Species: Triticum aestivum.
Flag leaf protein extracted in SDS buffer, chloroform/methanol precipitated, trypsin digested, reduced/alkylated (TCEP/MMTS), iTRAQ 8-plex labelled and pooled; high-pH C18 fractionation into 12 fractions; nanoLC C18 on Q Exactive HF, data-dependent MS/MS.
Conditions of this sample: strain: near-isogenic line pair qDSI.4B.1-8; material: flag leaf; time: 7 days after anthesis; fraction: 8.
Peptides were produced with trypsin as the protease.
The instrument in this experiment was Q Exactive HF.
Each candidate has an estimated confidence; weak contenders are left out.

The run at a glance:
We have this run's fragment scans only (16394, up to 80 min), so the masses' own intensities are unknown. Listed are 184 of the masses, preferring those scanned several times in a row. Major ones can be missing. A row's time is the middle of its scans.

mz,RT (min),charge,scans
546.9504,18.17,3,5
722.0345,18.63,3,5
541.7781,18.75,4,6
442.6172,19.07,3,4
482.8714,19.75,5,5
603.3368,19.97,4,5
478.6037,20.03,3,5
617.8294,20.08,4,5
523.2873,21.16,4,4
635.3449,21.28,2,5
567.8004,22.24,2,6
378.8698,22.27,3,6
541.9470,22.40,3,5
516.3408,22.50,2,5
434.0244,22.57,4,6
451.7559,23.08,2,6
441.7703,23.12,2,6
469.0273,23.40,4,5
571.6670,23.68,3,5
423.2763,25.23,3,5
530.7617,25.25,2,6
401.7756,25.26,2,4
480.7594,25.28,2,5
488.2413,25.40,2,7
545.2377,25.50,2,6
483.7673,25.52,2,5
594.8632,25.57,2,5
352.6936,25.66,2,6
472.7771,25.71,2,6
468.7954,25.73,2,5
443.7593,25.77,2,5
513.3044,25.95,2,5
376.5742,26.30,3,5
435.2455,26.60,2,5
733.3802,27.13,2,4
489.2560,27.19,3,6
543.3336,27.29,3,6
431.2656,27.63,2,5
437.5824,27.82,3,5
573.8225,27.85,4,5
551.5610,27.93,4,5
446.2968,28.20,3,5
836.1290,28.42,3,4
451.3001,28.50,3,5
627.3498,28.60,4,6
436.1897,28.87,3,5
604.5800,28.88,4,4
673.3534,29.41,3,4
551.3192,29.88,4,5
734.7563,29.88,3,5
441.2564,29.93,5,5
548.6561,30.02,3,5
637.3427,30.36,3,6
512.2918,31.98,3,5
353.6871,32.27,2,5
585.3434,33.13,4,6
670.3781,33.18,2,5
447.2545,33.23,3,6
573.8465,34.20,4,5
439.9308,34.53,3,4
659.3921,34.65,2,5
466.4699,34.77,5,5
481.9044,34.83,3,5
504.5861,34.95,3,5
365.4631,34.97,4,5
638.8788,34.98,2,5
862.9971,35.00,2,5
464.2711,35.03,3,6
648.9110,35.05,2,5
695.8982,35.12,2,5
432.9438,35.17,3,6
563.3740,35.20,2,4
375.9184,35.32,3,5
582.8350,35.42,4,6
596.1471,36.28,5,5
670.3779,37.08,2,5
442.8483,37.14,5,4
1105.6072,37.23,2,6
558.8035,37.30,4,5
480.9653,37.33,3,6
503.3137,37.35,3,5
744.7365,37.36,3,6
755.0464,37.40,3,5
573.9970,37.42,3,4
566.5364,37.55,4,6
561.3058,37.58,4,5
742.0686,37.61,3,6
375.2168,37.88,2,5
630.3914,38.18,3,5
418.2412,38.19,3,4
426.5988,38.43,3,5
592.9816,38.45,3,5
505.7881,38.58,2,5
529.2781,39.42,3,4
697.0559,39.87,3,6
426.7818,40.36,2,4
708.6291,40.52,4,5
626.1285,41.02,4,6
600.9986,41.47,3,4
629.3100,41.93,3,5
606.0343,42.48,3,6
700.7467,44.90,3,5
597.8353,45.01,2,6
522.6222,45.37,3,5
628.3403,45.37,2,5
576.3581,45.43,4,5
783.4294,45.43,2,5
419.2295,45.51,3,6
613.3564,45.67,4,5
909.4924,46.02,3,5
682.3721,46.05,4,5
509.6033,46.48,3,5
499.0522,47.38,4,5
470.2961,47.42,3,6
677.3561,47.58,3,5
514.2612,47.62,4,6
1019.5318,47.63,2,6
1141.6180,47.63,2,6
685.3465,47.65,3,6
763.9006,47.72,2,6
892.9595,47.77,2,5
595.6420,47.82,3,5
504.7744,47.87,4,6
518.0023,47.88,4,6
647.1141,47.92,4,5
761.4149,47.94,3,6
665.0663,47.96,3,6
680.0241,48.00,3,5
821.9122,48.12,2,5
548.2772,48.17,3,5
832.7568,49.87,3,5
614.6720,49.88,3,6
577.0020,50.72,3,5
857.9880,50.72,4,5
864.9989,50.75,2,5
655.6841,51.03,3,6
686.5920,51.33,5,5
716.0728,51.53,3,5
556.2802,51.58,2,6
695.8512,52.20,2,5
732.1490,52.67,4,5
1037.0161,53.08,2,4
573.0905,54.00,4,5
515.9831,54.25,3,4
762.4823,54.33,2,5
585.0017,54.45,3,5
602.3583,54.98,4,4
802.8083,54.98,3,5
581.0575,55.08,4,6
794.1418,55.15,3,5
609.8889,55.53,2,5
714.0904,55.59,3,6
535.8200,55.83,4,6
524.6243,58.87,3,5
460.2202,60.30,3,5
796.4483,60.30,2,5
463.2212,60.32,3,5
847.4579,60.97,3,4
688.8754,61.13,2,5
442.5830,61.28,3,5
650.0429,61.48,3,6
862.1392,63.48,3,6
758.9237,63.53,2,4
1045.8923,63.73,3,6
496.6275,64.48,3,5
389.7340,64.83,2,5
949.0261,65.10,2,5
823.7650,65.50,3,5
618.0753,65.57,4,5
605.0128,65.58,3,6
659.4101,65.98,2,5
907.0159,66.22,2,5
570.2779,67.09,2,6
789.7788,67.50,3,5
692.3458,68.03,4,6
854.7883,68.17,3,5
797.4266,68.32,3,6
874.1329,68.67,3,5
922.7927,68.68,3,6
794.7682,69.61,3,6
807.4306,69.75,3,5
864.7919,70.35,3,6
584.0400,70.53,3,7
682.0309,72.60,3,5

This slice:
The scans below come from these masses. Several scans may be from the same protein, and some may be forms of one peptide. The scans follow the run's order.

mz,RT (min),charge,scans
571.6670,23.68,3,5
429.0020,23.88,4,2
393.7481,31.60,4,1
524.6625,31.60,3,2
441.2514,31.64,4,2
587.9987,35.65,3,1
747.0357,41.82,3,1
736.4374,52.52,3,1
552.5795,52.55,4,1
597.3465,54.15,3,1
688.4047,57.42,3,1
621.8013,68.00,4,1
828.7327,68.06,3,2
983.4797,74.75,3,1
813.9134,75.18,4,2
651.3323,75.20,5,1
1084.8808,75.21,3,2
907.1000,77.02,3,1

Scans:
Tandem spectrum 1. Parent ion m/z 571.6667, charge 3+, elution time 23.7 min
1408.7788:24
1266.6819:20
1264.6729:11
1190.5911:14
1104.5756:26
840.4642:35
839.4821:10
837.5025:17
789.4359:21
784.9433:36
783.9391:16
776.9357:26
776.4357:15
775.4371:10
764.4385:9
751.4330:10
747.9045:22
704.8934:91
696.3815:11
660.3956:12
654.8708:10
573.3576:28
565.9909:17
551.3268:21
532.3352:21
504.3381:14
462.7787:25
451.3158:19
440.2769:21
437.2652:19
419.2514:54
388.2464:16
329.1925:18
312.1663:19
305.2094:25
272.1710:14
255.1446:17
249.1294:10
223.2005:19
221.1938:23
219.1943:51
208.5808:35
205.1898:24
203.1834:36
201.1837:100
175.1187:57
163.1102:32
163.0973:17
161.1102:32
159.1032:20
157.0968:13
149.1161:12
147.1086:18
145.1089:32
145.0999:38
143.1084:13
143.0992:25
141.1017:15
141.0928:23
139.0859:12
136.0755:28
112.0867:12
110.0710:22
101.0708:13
Identified fragments:
imm. Q	101.0708
imm. R-NH3	112.0867
imm. Y	136.0755
y1	175.1187
y2-NH3	255.1446
y2	272.1710
cleaved tag	305.2094
y3-NH3	312.1663
y3	329.1925
b1	419.2514
y5++	462.7787
a2	504.3381
b2	532.3352
p-NH3+++	565.9909
b3	660.3956
b4	789.4359
Top candidate: [+304.2054]-NIQEYK[+304.2054]GPR
Posterior probability: 99%
Protein: Protein disulfide-isomerase (PDI, P52589)

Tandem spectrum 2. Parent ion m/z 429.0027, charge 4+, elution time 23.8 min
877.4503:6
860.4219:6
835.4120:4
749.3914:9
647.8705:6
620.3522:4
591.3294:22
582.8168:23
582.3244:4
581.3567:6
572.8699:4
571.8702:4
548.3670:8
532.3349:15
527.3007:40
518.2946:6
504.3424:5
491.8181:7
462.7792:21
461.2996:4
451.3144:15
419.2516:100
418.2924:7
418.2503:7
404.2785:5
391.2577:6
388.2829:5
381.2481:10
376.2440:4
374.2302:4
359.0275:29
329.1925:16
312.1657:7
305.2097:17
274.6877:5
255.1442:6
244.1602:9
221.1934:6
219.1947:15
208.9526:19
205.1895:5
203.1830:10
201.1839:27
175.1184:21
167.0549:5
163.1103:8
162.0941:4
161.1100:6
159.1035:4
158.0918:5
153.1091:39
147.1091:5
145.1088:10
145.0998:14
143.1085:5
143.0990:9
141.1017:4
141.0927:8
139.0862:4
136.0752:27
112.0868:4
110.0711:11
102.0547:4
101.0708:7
The same neutral mass as scan 1, at another charge and at about the same time. Recurring here: that scan's b1, b2, y1, y3 and y5++.
Identified fragments:
imm. Q	101.0708
imm. E	102.0547
imm. R-NH3	112.0868
imm. Y	136.0752
y1-NH3	158.0918
y1	175.1184
y2-NH3	255.1442
cleaved tag	305.2097
y3-NH3	312.1657
y3	329.1925
y4++	381.2481
a1	391.2577
b1	419.2516
y5++	462.7792
a2	504.3424
y6-H2O++	518.2946
y6++	527.3007
b2	532.3349
y7-H2O++	582.3244
y7-NH3++	582.8168
y7++	591.3294
y8++	647.8705
Top candidate: [+304.2054]-NIQEYK[+304.2054]GPR
Posterior probability: 99%
Protein: Protein disulfide-isomerase (PDI, P52589)

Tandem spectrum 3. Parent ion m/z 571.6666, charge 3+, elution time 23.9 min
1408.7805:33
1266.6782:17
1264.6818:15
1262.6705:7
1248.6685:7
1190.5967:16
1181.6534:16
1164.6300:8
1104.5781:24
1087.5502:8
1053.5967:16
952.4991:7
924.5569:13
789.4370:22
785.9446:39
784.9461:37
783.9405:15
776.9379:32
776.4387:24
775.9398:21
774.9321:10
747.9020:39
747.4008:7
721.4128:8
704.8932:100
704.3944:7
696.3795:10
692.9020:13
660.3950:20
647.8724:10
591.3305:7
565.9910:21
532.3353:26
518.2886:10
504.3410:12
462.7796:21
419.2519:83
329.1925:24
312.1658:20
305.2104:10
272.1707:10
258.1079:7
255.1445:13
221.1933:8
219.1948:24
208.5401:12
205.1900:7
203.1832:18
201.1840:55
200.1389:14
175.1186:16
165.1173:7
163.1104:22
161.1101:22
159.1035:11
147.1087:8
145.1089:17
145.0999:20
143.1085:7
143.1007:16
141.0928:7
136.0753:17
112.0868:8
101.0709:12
The same precursor as scan 1 and at about the same time. Shared peaks include that scan's b1, b2, b3, b4, y1, y2, y3 and y5++.
Identified fragments:
imm. Q	101.0709
imm. R-NH3	112.0868
imm. Y	136.0753
y1	175.1186
y2-NH3	255.1445
y2	272.1707
cleaved tag	305.2104
y3-NH3	312.1658
y3	329.1925
b1	419.2519
y5++	462.7796
a2	504.3410
b2	532.3353
p-NH3+++	565.9910
y7++	591.3305
y8++	647.8724
b3	660.3950
b6++	692.9020
b7++	721.4128
b4	789.4370
y5	924.5569
b5	952.4991
y6	1053.5967
y7-NH3	1164.6300
y7	1181.6534
Top candidate: [+304.2054]-NIQEYK[+304.2054]GPR
Posterior probability: 99%
Protein: Protein disulfide-isomerase (PDI, P52589)

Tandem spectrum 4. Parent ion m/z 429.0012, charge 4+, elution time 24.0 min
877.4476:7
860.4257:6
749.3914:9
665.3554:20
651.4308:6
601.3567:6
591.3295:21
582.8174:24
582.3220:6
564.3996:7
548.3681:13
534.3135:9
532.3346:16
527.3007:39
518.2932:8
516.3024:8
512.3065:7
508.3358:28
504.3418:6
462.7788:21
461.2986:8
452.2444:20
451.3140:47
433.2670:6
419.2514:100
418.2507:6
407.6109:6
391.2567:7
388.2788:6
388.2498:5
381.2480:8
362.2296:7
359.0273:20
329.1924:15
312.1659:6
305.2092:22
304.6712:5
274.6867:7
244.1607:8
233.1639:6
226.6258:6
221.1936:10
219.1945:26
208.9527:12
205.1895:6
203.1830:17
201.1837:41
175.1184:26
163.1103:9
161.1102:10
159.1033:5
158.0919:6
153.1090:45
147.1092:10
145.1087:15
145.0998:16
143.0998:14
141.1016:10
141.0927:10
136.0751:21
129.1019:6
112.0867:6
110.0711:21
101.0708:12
Same neutral mass as scan 3, at another charge and at about the same time. Shared peaks include scan 3's b1, b2, y1, y3, y5++ and y7++.
Identified fragments:
imm. Q	101.0708
imm. R-NH3	112.0867
imm. Y	136.0751
y1-NH3	158.0919
y1	175.1184
cleaved tag	305.2092
y3-NH3	312.1659
y3	329.1924
y4++	381.2480
a1	391.2567
b1	419.2514
y5++	462.7788
a2	504.3418
y6-H2O++	518.2932
y6++	527.3007
b2	532.3346
y7-H2O++	582.3220
y7-NH3++	582.8174
y7++	591.3295
Top candidate: [+304.2054]-NIQEYK[+304.2054]GPR
Posterior probability: 99%
Protein: Protein disulfide-isomerase (PDI, P52589)

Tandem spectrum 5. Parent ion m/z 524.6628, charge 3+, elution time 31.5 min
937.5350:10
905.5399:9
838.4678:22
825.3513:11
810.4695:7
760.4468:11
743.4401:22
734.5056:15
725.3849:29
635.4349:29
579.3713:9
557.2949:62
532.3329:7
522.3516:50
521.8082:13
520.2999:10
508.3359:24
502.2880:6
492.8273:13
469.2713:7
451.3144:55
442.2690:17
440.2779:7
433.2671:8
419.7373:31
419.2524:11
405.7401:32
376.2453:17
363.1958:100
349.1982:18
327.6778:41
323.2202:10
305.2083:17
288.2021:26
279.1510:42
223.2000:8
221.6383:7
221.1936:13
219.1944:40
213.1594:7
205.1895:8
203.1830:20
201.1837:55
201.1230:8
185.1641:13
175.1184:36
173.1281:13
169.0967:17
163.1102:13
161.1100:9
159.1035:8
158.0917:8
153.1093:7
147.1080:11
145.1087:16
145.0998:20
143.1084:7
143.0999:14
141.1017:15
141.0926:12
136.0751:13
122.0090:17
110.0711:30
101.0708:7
Identified fragments:
imm. H	110.0711
internal PA-CO	141.1017
internal PA	169.0967
internal IV-CO	185.1641
internal IV	213.1594
b1++	221.6383
b2++	279.1510
cleaved tag	305.2083
b3++	327.6778
b4++	363.1958
b5++	419.7373
b1	442.2690
y1	451.3144
b6++	469.2713
y7++	508.3359
y2	522.3516
b2	557.2949
y3	635.4349
b4	725.3849
y4	734.5056
a5	810.4695
b5	838.4678
b6	937.5350
Top candidate: [+304.2054]-HDPAIVLAK[+304.2054]
Posterior probability: 99%
Protein: Protein disulfide-isomerase (PDI, P52589)

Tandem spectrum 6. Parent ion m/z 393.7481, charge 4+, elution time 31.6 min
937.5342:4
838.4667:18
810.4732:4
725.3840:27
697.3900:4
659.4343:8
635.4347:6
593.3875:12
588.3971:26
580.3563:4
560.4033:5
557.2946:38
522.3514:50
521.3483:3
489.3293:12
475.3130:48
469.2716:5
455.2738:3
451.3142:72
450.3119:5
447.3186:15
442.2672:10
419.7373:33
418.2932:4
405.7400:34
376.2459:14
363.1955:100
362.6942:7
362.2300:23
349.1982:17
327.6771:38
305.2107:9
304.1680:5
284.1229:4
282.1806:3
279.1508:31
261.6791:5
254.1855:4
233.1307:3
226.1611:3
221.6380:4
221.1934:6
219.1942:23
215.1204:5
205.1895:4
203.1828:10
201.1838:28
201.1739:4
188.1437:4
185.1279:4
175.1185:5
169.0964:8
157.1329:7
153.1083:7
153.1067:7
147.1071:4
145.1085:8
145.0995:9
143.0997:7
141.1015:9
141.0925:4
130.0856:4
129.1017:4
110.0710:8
The same neutral mass as scan 5, at another charge and at about the same time. The peaks in common include that scan's b4++, b5, b5++, b6, b6++, y1, y2 and y3.
Identified fragments:
imm. H	110.0710
internal PA-CO	141.1015
internal AI-CO	157.1329
internal PA	169.0964
internal AI	185.1279
b1++	221.6380
y1++	226.1611
y2++	261.6791
b2++	279.1508
internal PAI	282.1806
internal DPA	284.1229
cleaved tag	305.2107
b3++	327.6771
b4++	363.1955
b5++	419.7373
b1	442.2672
y1	451.3142
b6++	469.2716
y2	522.3514
b2	557.2946
y3	635.4347
a4	697.3900
b4	725.3840
a5	810.4732
b5	838.4667
b6	937.5342
Top candidate: [+304.2054]-HDPAIVLAK[+304.2054]
Posterior probability: 99%
Protein: Protein disulfide-isomerase (PDI, P52589)

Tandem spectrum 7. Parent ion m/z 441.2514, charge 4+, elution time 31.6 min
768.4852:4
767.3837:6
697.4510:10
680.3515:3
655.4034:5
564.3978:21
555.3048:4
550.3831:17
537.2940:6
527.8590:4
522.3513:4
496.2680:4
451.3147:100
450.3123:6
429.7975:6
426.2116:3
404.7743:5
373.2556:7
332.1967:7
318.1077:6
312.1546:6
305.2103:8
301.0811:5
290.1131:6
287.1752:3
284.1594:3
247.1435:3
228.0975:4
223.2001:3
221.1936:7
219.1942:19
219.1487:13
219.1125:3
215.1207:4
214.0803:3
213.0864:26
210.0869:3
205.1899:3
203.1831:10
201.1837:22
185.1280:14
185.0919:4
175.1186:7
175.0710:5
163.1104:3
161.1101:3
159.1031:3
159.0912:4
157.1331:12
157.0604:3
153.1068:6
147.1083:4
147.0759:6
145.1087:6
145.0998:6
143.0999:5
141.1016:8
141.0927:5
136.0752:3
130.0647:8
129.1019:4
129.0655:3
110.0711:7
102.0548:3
Identified fragments:
imm. Y	136.0752
cleaved tag	305.2103
internal PDV	312.1546
y1	451.3147
y2	564.3978
Top candidate: [+304.2054]-SSGTSYPDVLK[+304.2054]
Posterior probability: 60%
Protein: Serine protease 1 (PRSS1, P00760, Bos taurus), a common contaminant, if the peptide is right

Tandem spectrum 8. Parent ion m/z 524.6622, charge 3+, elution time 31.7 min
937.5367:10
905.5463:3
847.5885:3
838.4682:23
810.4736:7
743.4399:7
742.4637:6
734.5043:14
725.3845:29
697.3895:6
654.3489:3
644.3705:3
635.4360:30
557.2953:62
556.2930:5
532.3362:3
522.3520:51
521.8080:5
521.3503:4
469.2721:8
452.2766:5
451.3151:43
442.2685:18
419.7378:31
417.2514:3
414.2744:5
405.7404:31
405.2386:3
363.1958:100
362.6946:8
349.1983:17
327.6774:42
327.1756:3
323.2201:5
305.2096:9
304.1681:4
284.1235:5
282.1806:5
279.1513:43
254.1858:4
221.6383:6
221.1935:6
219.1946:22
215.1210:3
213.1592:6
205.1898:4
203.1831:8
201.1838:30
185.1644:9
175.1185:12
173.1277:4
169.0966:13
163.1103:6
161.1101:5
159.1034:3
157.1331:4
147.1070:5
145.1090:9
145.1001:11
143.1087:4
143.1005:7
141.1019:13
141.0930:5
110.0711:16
The same neutral mass as scan 6, at another charge and at about the same time. Shared peaks include that scan's b4++, b5, b5++, b6, b6++, y1, y2 and y3.
Identified fragments:
imm. H	110.0711
internal PA-CO	141.1019
internal PA	169.0966
internal IV-CO	185.1644
internal IV	213.1592
b1++	221.6383
b2++	279.1513
internal PAI	282.1806
internal DPA	284.1235
cleaved tag	305.2096
b3++	327.6774
b4++	363.1958
a1	414.2744
b5++	419.7378
b1	442.2685
y1	451.3151
b6++	469.2721
y2	522.3520
b2	557.2953
y3	635.4360
b3	654.3489
a4	697.3895
b4	725.3845
y4	734.5043
a5	810.4736
b5	838.4682
y5	847.5885
b6	937.5367
Top candidate: [+304.2054]-HDPAIVLAK[+304.2054]
Posterior probability: 99%
Protein: Protein disulfide-isomerase (PDI, P52589)

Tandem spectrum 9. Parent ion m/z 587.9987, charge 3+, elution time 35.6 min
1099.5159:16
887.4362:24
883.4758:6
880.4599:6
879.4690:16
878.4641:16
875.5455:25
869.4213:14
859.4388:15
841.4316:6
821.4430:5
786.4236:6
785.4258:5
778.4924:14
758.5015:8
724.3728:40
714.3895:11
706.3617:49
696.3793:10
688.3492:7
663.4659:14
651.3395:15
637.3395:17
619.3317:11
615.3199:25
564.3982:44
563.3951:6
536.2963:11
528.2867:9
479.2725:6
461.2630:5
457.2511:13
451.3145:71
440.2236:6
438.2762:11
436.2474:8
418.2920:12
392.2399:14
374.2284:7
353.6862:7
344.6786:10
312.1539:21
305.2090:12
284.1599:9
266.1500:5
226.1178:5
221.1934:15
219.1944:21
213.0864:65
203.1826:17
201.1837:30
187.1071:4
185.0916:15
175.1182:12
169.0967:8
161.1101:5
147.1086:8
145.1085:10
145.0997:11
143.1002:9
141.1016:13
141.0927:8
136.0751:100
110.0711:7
Identified fragments:
imm. Y	136.0751
internal PD-CO	185.0916
internal PD	213.0864
cleaved tag	305.2090
internal PDV	312.1539
b1	392.2399
y5++	438.2762
y1	451.3145
b2-H2O	461.2630
b2	479.2725
b3	536.2963
y2	564.3982
b4-H2O	619.3317
b4	637.3395
y3	663.4659
a5	696.3793
b5-H2O	706.3617
b5	724.3728
y4	778.4924
a6	859.4388
b6-H2O	869.4213
y5	875.5455
b6	887.4362
b8	1099.5159
Top candidate: [+304.2054]-SSGTSYPDVLK[+304.2054]
Posterior probability: 99%
Protein: Serine protease 1 (PRSS1, P00760, Bos taurus), a common contaminant
Probably mixed in: [+304.2054]-MTNLGGPAVSAPQGR (3+), giving y1 175.1182, y4 457.2511, y5 528.2867, y6 615.3199, b3 651.3395, y7 714.3895, y8 785.4258, b5 821.4430, b6 878.4641

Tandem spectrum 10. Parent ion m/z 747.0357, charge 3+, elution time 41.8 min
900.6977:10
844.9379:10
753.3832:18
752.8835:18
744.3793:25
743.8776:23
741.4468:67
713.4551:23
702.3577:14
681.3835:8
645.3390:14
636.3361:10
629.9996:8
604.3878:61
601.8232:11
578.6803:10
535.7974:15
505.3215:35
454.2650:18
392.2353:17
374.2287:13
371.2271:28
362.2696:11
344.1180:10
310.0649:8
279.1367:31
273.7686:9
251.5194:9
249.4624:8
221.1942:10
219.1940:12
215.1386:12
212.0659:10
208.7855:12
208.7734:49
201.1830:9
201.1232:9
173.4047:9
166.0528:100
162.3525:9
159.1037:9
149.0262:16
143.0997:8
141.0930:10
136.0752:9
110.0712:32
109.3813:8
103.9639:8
Identified fragments:
imm. H	110.0712
imm. Y	136.0752
y1	166.0528
y2-CH4SO	215.1386
y2	279.1367
internal NND	344.1180
b4++	371.2271
b1	392.2353
b6-H2O++	454.2650
b2	505.3215
b7-H2O++	535.7974
b8++	601.8232
b3	604.3878
b9-H2O++	636.3361
b9++	645.3390
b10++	702.3577
a4	713.4551
b4	741.4468
b11-H2O++	743.8776
b11-NH3++	744.3793
b11++	752.8835
b11++ M+1	753.3832
Top candidate: [+304.2054]-SIVHPSYNSNTLNNDIM[+15.9949]
Posterior probability: 99%
Protein: Serine protease 1 (PRSS1, P00760, Bos taurus), a common contaminant

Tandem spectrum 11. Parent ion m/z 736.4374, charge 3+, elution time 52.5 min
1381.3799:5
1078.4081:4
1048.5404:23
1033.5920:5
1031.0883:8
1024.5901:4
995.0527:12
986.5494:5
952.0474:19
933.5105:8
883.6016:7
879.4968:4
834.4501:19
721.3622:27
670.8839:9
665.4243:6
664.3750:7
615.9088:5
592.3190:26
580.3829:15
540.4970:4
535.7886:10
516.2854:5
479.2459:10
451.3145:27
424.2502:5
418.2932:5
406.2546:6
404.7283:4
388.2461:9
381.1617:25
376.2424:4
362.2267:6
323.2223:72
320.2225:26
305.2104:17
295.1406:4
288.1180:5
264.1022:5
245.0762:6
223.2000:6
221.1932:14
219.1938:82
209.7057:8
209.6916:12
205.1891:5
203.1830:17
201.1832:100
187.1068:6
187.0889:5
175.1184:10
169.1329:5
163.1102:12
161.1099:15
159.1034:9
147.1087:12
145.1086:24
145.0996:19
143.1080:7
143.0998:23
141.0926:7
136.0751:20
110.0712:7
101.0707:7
Identified fragments:
imm. Y	136.0751
cleaved tag	305.2104
b1	406.2546
y1	451.3145
y4++	580.3829
b3	592.3190
b4	721.3622
b5	834.4501
y2	883.6016
b6	933.5105
b7	1048.5404
Top candidate: [+304.2054]-TADEIVDYIK[+304.2054]K[+304.2054]
Posterior probability: 99%
Protein: Protein disulfide-isomerase (PDI, P52589)

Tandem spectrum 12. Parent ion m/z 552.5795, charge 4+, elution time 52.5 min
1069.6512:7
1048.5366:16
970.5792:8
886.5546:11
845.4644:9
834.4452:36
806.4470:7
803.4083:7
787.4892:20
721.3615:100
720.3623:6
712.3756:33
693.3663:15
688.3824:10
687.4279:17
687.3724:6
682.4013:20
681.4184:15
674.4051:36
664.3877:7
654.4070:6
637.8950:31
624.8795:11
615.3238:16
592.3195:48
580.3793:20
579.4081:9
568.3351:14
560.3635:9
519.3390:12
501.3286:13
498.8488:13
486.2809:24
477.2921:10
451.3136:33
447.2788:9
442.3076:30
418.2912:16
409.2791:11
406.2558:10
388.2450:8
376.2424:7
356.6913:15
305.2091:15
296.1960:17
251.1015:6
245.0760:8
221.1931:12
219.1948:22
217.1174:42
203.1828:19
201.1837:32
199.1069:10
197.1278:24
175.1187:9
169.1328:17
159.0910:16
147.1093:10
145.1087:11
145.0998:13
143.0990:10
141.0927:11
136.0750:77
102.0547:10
The same neutral mass as scan 11, at another charge and at about the same time. Shared peaks include scan 11's b1, b3, b4, b5, b7, y1 and y4++.
Identified fragments:
imm. E	102.0547
imm. Y	136.0750
cleaved tag	305.2091
b1	406.2558
y2++	442.3076
y1	451.3136
b2	477.2921
y3++	498.8488
y4++	580.3793
b3	592.3195
y5++	637.8950
y6++	687.4279
a4	693.3663
b4	721.3615
a5	806.4470
b5	834.4452
b7	1048.5366
Top candidate: [+304.2054]-TADEIVDYIK[+304.2054]K[+304.2054]
Posterior probability: 99%
Protein: Protein disulfide-isomerase (PDI, P52589)

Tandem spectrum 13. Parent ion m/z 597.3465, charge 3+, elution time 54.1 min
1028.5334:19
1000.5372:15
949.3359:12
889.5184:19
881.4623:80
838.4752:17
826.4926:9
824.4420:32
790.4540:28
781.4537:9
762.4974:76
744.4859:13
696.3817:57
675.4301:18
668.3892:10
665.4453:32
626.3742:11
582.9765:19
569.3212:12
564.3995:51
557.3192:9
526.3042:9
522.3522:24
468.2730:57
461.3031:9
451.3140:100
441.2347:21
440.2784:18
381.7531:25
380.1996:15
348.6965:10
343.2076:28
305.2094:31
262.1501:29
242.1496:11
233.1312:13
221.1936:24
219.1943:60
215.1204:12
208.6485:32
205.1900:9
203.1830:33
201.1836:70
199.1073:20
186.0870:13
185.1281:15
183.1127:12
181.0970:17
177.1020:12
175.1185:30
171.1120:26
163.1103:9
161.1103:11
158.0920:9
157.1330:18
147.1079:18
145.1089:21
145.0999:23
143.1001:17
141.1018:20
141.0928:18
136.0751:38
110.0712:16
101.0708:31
Identified fragments:
imm. Q	101.0708
imm. Y	136.0751
cleaved tag	305.2094
y4++	381.7531
a1	440.2784
y1	451.3140
b1	468.2730
y2	564.3995
a2	569.3212
y3	665.4453
a3	668.3892
b3	696.3817
y4-H2O	744.4859
y4	762.4974
b4	824.4420
b5	881.4623
a6	1000.5372
b6	1028.5334
Top candidate: [+304.2054]-YEVQGFPTLK[+304.2054]
Posterior probability: 99%
Protein: Protein disulfide-isomerase (PDI, P52589)

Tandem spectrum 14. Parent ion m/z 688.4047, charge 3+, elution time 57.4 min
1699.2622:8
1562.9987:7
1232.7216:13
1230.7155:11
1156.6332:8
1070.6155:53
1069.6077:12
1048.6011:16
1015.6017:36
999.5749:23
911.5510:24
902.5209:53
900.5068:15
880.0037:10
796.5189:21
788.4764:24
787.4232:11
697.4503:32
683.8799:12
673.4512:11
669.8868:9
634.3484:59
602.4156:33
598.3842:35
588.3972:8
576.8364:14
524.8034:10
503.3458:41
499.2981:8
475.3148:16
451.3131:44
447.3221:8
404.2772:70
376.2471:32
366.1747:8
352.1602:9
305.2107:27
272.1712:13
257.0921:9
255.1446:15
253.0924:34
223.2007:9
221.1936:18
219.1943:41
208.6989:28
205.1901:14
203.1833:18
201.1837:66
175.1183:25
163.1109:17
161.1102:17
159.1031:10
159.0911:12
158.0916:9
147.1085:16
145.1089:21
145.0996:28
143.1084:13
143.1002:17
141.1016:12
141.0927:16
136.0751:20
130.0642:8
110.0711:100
Identified fragments:
imm. H	110.0711
internal HD	253.0924
cleaved tag	305.2107
internal HDV	352.1602
internal IHD	366.1747
b1	404.2772
y1	451.3131
b2	503.3458
y6++	524.8034
b8++	576.8364
y2	598.3842
b3	602.4156
b9++	634.3484
b4	673.4512
b10++	683.8799
y3	697.4503
b5	788.4764
y4	796.5189
b6	902.5209
y5	911.5510
b7	1015.6017
y6	1048.6011
Top candidate: [+304.2054]-VVVADNIHDVVFK[+304.2054]
Posterior probability: 99%
Protein: Protein disulfide-isomerase (PDI, P52589)

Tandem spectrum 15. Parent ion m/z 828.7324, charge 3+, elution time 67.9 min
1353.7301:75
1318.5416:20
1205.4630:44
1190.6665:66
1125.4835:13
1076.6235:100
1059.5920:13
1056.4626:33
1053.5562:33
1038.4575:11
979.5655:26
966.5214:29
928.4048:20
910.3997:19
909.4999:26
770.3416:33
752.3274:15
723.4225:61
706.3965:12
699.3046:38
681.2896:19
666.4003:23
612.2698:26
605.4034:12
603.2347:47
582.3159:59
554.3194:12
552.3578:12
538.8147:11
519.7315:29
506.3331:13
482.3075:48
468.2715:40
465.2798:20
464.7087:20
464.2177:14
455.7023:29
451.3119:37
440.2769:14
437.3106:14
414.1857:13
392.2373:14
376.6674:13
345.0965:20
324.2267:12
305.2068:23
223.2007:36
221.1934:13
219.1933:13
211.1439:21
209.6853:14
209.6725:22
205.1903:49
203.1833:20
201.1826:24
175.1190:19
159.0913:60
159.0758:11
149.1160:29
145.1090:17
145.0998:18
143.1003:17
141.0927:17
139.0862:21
Identified fragments:
imm. W	159.0913
cleaved tag	305.2068
b1	392.2373
y1	451.3119
y2	552.3578
b3	612.2698
y3	666.4003
b4-H2O	681.2896
b4	699.3046
y4-NH3	706.3965
y4	723.4225
b5-H2O	752.3274
b5	770.3416
y5	909.4999
b7-H2O	910.3997
b7	928.4048
y6	966.5214
b8-H2O	1038.4575
y7	1053.5562
b8	1056.4626
b9	1205.4630
b10	1318.5416
Top candidate: [+304.2054]-SC[+45.9877]ASAGTQC[+45.9877]LISGWGNTK[+304.2054]
Posterior probability: 99%
Protein: Serine protease 1 (PRSS1, P00760, Bos taurus), a common contaminant

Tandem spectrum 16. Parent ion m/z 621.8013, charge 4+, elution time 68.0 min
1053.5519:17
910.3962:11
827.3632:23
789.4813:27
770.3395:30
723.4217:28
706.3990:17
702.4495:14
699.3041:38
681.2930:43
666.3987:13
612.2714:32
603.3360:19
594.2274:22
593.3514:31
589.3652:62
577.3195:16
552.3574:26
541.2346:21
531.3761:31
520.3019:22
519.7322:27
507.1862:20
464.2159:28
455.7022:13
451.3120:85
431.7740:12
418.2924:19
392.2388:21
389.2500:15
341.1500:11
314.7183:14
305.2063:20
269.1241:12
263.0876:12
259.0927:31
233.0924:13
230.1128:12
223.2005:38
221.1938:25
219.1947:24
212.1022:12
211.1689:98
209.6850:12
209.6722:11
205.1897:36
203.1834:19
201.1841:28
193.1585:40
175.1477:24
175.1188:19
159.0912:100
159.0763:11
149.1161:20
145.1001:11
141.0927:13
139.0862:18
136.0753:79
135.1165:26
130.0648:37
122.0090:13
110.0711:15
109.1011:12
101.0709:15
The same neutral mass as scan 15, at another charge and at about the same time. Shared peaks include that scan's b3, b4, b5, y1, y2, y3, y4 and y7.
Identified fragments:
imm. Q	101.0709
imm. W	159.0912
internal ASA-H2O	212.1022
internal ASA	230.1128
cleaved tag	305.2063
b1	392.2388
y1	451.3120
b2	541.2346
y2	552.3574
b3	612.2714
y3	666.3987
b4-H2O	681.2930
b4	699.3041
y4-NH3	706.3990
y4	723.4217
b5	770.3395
b6	827.3632
b7-H2O	910.3962
y7	1053.5519
Top candidate: [+304.2054]-SC[+45.9877]ASAGTQC[+45.9877]LISGWGNTK[+304.2054]
Posterior probability: 99%
Protein: Serine protease 1 (PRSS1, P00760, Bos taurus), a common contaminant

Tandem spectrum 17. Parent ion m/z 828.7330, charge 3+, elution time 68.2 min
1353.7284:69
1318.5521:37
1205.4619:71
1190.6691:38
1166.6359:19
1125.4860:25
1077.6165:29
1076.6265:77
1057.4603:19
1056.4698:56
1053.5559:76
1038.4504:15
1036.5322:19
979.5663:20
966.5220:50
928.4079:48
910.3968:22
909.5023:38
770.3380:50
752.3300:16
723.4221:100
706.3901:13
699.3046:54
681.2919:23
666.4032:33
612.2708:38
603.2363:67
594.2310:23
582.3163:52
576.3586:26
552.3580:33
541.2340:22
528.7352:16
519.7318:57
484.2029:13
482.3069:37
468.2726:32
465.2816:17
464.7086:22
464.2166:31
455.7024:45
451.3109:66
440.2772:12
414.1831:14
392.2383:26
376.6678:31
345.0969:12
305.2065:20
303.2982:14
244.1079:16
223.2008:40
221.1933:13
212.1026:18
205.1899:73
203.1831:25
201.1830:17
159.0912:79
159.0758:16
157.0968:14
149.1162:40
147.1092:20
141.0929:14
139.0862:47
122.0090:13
Same neutral mass as scan 16, at another charge and at about the same time. Shared peaks include scan 16's b3, b4, b5, y1, y2, y3, y4 and y7.
Identified fragments:
internal AS	159.0758
imm. W	159.0912
internal GW	244.1079
b1	392.2383
y1	451.3109
b2	541.2340
y2	552.3580
b3	612.2708
y3	666.4032
b4-H2O	681.2919
b4	699.3046
y4-NH3	706.3901
y4	723.4221
b5-H2O	752.3300
b5	770.3380
y5	909.5023
b7-H2O	910.3968
b7	928.4079
y6	966.5220
y7-NH3	1036.5322
b8-H2O	1038.4504
y7	1053.5559
b8	1056.4698
y8	1166.6359
b9	1205.4619
b10	1318.5521
Top candidate: [+304.2054]-SC[+45.9877]ASAGTQC[+45.9877]LISGWGNTK[+304.2054]
Posterior probability: 99%
Protein: Serine protease 1 (PRSS1, P00760, Bos taurus), a common contaminant

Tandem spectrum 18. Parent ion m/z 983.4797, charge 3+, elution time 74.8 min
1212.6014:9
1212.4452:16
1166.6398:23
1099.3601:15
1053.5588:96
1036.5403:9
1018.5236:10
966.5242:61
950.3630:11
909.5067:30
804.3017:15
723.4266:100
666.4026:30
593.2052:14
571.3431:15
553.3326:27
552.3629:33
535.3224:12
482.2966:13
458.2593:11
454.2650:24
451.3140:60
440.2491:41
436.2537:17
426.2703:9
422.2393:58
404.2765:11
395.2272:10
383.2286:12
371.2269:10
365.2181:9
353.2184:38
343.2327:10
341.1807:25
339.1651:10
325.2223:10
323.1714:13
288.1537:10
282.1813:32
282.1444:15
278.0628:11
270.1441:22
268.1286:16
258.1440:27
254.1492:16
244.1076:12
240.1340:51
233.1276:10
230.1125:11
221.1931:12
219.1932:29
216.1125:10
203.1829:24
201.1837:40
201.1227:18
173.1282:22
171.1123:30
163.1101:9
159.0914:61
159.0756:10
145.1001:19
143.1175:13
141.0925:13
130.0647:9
Compared with scan 17, the neutral mass is about 464.24 Da heavier. Shared peaks include that scan's y1, y2, y3, y4, y5, y6, y7 and y8.
Identified fragments:
a2	143.1175
internal AS	159.0756
imm. W	159.0914
b2	171.1123
internal SI-CO	173.1282
internal SI	201.1227
internal GW-CO	216.1125
internal TQ	230.1125
b3-H2O	240.1340
internal GW	244.1076
b3	258.1440
internal SIS-H2O	270.1441
internal QC[+45.9877]	278.0628
internal SIS	288.1537
a4	343.2327
b4-H2O	353.2184
b4	371.2269
b5-H2O	440.2491
y1	451.3140
b5	458.2593
y2	552.3629
b6-H2O	553.3326
b6	571.3431
internal PTSC[+45.9877]AS	593.2052
y3	666.4026
y4	723.4266
y5	909.5067
y6	966.5242
y7-NH3	1036.5403
y7	1053.5588
y8	1166.6398
Top candidate: VASISLPTSC[+45.9877]ASAGTQC[+45.9877]LISGWGNTK[+304.2054]
Posterior probability: 99%
Protein: Serine protease 1 (PRSS1, P00760, Bos taurus), a common contaminant

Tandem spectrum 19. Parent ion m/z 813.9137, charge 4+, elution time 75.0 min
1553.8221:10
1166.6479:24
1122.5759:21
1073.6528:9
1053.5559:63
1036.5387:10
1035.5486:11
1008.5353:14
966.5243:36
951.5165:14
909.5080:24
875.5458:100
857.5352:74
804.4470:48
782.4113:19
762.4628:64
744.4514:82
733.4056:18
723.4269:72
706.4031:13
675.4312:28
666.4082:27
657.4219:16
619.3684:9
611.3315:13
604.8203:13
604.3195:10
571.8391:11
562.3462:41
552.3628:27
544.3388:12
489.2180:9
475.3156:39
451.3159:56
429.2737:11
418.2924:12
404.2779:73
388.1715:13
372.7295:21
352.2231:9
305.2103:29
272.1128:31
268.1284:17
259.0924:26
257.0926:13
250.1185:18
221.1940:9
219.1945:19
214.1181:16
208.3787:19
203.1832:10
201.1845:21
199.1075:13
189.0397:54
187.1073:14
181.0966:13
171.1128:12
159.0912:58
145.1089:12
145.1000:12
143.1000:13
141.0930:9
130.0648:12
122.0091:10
Relative to scan 18, the neutral mass is about 304.21 Da heavier. The peaks in common include that scan's y1, y2, y3, y4, y5, y6, y7 and y8. Moved by the same mass: scan 18's b2 to 475.3156, b3 to 562.3462, b4 to 675.4312, b5 to 762.4628, b6 to 875.5458.
Identified fragments:
imm. W	159.0912
internal PT-CO	171.1128
internal PT-H2O	181.0966
internal PT	199.1075
cleaved tag	305.2103
b1	404.2779
y1	451.3159
b2	475.3156
b3-H2O	544.3388
y2	552.3628
b3	562.3462
b4-H2O	657.4219
y3	666.4082
b4	675.4312
y4-NH3	706.4031
y4	723.4269
b5-H2O	744.4514
b5	762.4628
b6-H2O	857.5352
b6	875.5458
y5	909.5080
y6	966.5243
y7-H2O	1035.5486
y7-NH3	1036.5387
y7	1053.5559
b8	1073.6528
y8	1166.6479
Top candidate: [+304.2054]-VASISLPTSC[+45.9877]ASAGTQC[+45.9877]LISGWGNTK[+304.2054]
Posterior probability: 99%
Protein: Serine protease 1 (PRSS1, P00760, Bos taurus), a common contaminant

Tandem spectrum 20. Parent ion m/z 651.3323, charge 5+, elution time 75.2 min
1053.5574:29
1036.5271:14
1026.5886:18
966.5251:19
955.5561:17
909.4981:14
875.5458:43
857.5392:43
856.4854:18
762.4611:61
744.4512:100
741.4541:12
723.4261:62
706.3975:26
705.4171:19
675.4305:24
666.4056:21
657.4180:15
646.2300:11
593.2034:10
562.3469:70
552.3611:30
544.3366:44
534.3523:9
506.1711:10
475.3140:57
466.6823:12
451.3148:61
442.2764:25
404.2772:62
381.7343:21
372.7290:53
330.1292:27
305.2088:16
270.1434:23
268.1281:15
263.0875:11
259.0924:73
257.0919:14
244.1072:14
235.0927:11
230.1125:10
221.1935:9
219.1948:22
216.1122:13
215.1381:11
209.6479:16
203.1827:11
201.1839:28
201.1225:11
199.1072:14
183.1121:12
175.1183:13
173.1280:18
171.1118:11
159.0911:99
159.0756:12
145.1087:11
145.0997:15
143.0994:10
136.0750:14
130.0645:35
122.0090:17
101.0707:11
Same neutral mass as scan 19, at another charge and at about the same time. Shared peaks include that scan's b6, y1, y2, y3, y4, y5, y6 and y7.
Identified fragments:
imm. Q	101.0707
internal AS	159.0756
imm. W	159.0911
internal PT-CO	171.1118
internal SI-CO	173.1280
internal SI-H2O	183.1121
internal PT	199.1072
internal SI	201.1225
internal GW-CO	216.1122
internal TQ	230.1125
internal C[+45.9877]L-CO	235.0927
internal GW	244.1072
internal C[+45.9877]L	263.0875
cleaved tag	305.2088
b1	404.2772
y1	451.3148
b2	475.3140
internal PTSC[+45.9877]A	506.1711
a3	534.3523
b3-H2O	544.3366
y2	552.3611
b3	562.3469
internal PTSC[+45.9877]AS	593.2034
b4-H2O	657.4180
y3	666.4056
b4	675.4305
y4-H2O	705.4171
y4-NH3	706.3975
y4	723.4261
b5-H2O	744.4512
b5	762.4611
b6-H2O	857.5392
b6	875.5458
y5	909.4981
y6	966.5251
y7-NH3	1036.5271
y7	1053.5574
Top candidate: [+304.2054]-VASISLPTSC[+45.9877]ASAGTQC[+45.9877]LISGWGNTK[+304.2054]
Posterior probability: 99%
Protein: Serine protease 1 (PRSS1, P00760, Bos taurus), a common contaminant

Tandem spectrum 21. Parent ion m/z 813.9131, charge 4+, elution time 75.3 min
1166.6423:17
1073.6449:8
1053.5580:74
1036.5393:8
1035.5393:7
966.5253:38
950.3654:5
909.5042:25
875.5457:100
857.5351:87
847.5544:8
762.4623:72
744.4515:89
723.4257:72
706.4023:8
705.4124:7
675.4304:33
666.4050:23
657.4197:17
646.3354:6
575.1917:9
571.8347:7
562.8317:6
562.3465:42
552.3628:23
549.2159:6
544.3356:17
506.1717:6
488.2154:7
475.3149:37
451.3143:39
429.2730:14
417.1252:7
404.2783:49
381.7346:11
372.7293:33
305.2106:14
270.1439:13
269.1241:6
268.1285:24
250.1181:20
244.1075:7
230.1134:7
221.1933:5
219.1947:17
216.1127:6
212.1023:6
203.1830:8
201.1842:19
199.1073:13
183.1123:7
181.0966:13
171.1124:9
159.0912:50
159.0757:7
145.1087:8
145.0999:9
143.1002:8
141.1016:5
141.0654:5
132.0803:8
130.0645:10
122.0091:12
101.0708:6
Same neutral mass as scan 20, at another charge and at about the same time. The peaks in common include that scan's b6, y1, y2, y3, y4, y5, y6 and y7.
Identified fragments:
imm. Q	101.0708
internal AS-H2O	141.0654
internal AS	159.0757
imm. W	159.0912
internal PT-CO	171.1124
internal PT-H2O	181.0966
internal PT	199.1073
internal TQ-H2O	212.1023
internal GW-CO	216.1127
internal TQ	230.1134
internal GW	244.1075
cleaved tag	305.2106
b1	404.2783
y1	451.3143
b2	475.3149
internal PTSC[+45.9877]A	506.1717
b3-H2O	544.3356
y2	552.3628
b3	562.3465
b4-H2O	657.4197
y3	666.4050
b4	675.4304
y4-H2O	705.4124
y4-NH3	706.4023
y4	723.4257
b5-H2O	744.4515
b5	762.4623
a6	847.5544
b6-H2O	857.5351
b6	875.5457
y5	909.5042
y6	966.5253
y7-H2O	1035.5393
y7-NH3	1036.5393
y7	1053.5580
b8	1073.6449
y8	1166.6423
Top candidate: [+304.2054]-VASISLPTSC[+45.9877]ASAGTQC[+45.9877]LISGWGNTK[+304.2054]
Posterior probability: 99%
Protein: Serine protease 1 (PRSS1, P00760, Bos taurus), a common contaminant

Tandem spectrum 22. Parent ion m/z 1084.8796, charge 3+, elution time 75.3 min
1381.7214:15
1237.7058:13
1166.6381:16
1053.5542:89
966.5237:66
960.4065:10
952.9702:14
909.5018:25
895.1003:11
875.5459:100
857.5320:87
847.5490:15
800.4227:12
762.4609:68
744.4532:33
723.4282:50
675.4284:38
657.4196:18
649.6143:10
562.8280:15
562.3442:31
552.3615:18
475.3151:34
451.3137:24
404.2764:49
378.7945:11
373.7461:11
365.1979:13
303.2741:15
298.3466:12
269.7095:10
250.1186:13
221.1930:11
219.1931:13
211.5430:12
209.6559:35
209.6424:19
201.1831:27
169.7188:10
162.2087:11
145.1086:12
Same neutral mass as scan 21, in a different charge state and at about the same time. The peaks in common include scan 21's b6, y1, y2, y4, y5, y6, y7 and y8.
Identified fragments:
b1	404.2764
y1	451.3137
b2	475.3151
y2	552.3615
b3	562.3442
b4-H2O	657.4196
b4	675.4284
y4	723.4282
b5-H2O	744.4532
b5	762.4609
a6	847.5490
b6-H2O	857.5320
b6	875.5459
y5	909.5018
y6	966.5237
y7	1053.5542
y8	1166.6381
Top candidate: [+304.2054]-VASISLPTSC[+45.9877]ASAGTQC[+45.9877]LISGWGNTK[+304.2054]
Posterior probability: 99%
Protein: Serine protease 1 (PRSS1, P00760, Bos taurus), a common contaminant

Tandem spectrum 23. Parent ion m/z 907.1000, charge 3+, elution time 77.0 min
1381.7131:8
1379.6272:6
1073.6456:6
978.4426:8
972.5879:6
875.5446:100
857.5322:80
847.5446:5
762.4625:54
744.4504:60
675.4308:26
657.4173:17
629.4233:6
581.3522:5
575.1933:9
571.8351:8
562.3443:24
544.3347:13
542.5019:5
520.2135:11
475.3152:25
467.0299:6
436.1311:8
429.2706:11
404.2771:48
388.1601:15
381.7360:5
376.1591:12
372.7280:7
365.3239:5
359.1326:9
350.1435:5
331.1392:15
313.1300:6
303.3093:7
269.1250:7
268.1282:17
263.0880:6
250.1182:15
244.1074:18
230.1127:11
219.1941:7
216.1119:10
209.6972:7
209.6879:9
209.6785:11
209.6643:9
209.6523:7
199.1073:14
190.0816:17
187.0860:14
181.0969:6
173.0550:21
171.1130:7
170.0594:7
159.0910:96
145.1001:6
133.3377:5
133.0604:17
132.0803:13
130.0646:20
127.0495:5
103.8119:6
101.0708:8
Compared with scan 22, this peptide measures about 533.34 Da lighter. Recurring here: scan 22's b1, b2, b3, b4, b5 and b6. Shifted by that mass: scan 22's y5 to 376.1591 (y3 here), y7 to 520.2135 (y5 here).
Identified fragments:
imm. Q	101.0708
y1	133.0604
imm. W	159.0910
internal PT-CO	171.1130
y2-NH3	173.0550
internal PT-H2O	181.0969
y2	190.0816
internal PT	199.1073
internal GW-CO	216.1119
internal TQ	230.1127
internal GW	244.1074
internal C[+45.9877]L	263.0880
internal SGW-H2O	313.1300
internal SGW	331.1392
y3-NH3	359.1326
y3	376.1591
internal SGWG	388.1601
b1	404.2771
internal GTQC[+45.9877]	436.1311
b2	475.3152
y5	520.2135
b3-H2O	544.3347
b3	562.3443
b4-H2O	657.4173
b4	675.4308
b5-H2O	744.4504
b5	762.4625
a6	847.5446
b6-H2O	857.5322
b6	875.5446
b7	972.5879
b8	1073.6456
Top candidate: [+304.2054]-VASISLPTSC[+45.9877]ASAGTQC[+45.9877]LISGWGN
Posterior probability: 99%
Protein: Serine protease 1 (PRSS1, P00760, Bos taurus), a common contaminant

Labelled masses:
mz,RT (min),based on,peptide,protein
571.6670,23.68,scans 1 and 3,[+304.2054]-NIQEYK[+304.2054]GPR,PDI
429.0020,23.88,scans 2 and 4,[+304.2054]-NIQEYK[+304.2054]GPR,PDI
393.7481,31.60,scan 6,[+304.2054]-HDPAIVLAK[+304.2054],PDI
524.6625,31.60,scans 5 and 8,[+304.2054]-HDPAIVLAK[+304.2054],PDI
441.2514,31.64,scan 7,[+304.2054]-SSGTSYPDVLK[+304.2054] (uncertain),"PRSS1 of Bos taurus, a contaminant, if the peptide is right"
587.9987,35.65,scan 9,[+304.2054]-SSGTSYPDVLK[+304.2054],"PRSS1 of Bos taurus, a contaminant"
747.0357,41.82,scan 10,[+304.2054]-SIVHPSYNSNTLNNDIM[+15.9949],"PRSS1 of Bos taurus, a contaminant"
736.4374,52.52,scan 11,[+304.2054]-TADEIVDYIK[+304.2054]K[+304.2054],PDI
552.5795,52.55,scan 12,[+304.2054]-TADEIVDYIK[+304.2054]K[+304.2054],PDI
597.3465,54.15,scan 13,[+304.2054]-YEVQGFPTLK[+304.2054],PDI
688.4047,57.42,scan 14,[+304.2054]-VVVADNIHDVVFK[+304.2054],PDI
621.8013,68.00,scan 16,[+304.2054]-SC[+45.9877]ASAGTQC[+45.9877]LISGWGNTK[+304.2054],"PRSS1 of Bos taurus, a contaminant"
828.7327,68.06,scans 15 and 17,[+304.2054]-SC[+45.9877]ASAGTQC[+45.9877]LISGWGNTK[+304.2054],"PRSS1 of Bos taurus, a contaminant"
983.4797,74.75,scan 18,VASISLPTSC[+45.9877]ASAGTQC[+45.9877]LISGWGNTK[+304.2054],"PRSS1 of Bos taurus, a contaminant"
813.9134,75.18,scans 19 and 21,[+304.2054]-VASISLPTSC[+45.9877]ASAGTQC[+45.9877]LISGWGNTK[+304.2054],"PRSS1 of Bos taurus, a contaminant"
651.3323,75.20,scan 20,[+304.2054]-VASISLPTSC[+45.9877]ASAGTQC[+45.9877]LISGWGNTK[+304.2054],"PRSS1 of Bos taurus, a contaminant"
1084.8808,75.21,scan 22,[+304.2054]-VASISLPTSC[+45.9877]ASAGTQC[+45.9877]LISGWGNTK[+304.2054],"PRSS1 of Bos taurus, a contaminant"
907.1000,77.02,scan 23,[+304.2054]-VASISLPTSC[+45.9877]ASAGTQC[+45.9877]LISGWGN,"PRSS1 of Bos taurus, a contaminant"

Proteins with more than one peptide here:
- Scans 1, 2, 3, 4, 5, 6, 8, 11, 12, 13 and 14: 5 peptides of Protein disulfide-isomerase (PDI, P52589). These scans cover residues 88-96, 111-120, 128-136, 386-398 and 476-486 of its 515 residues.
- Scans 9, 10, 15, 16, 17, 18, 19, 20, 21, 22 and 23: 5 peptides of Serine protease 1 (PRSS1, P00760, Bos taurus), a common contaminant. These scans cover residues 93-109 and 123-159 of its 246 residues. Scan 7 may belong here too.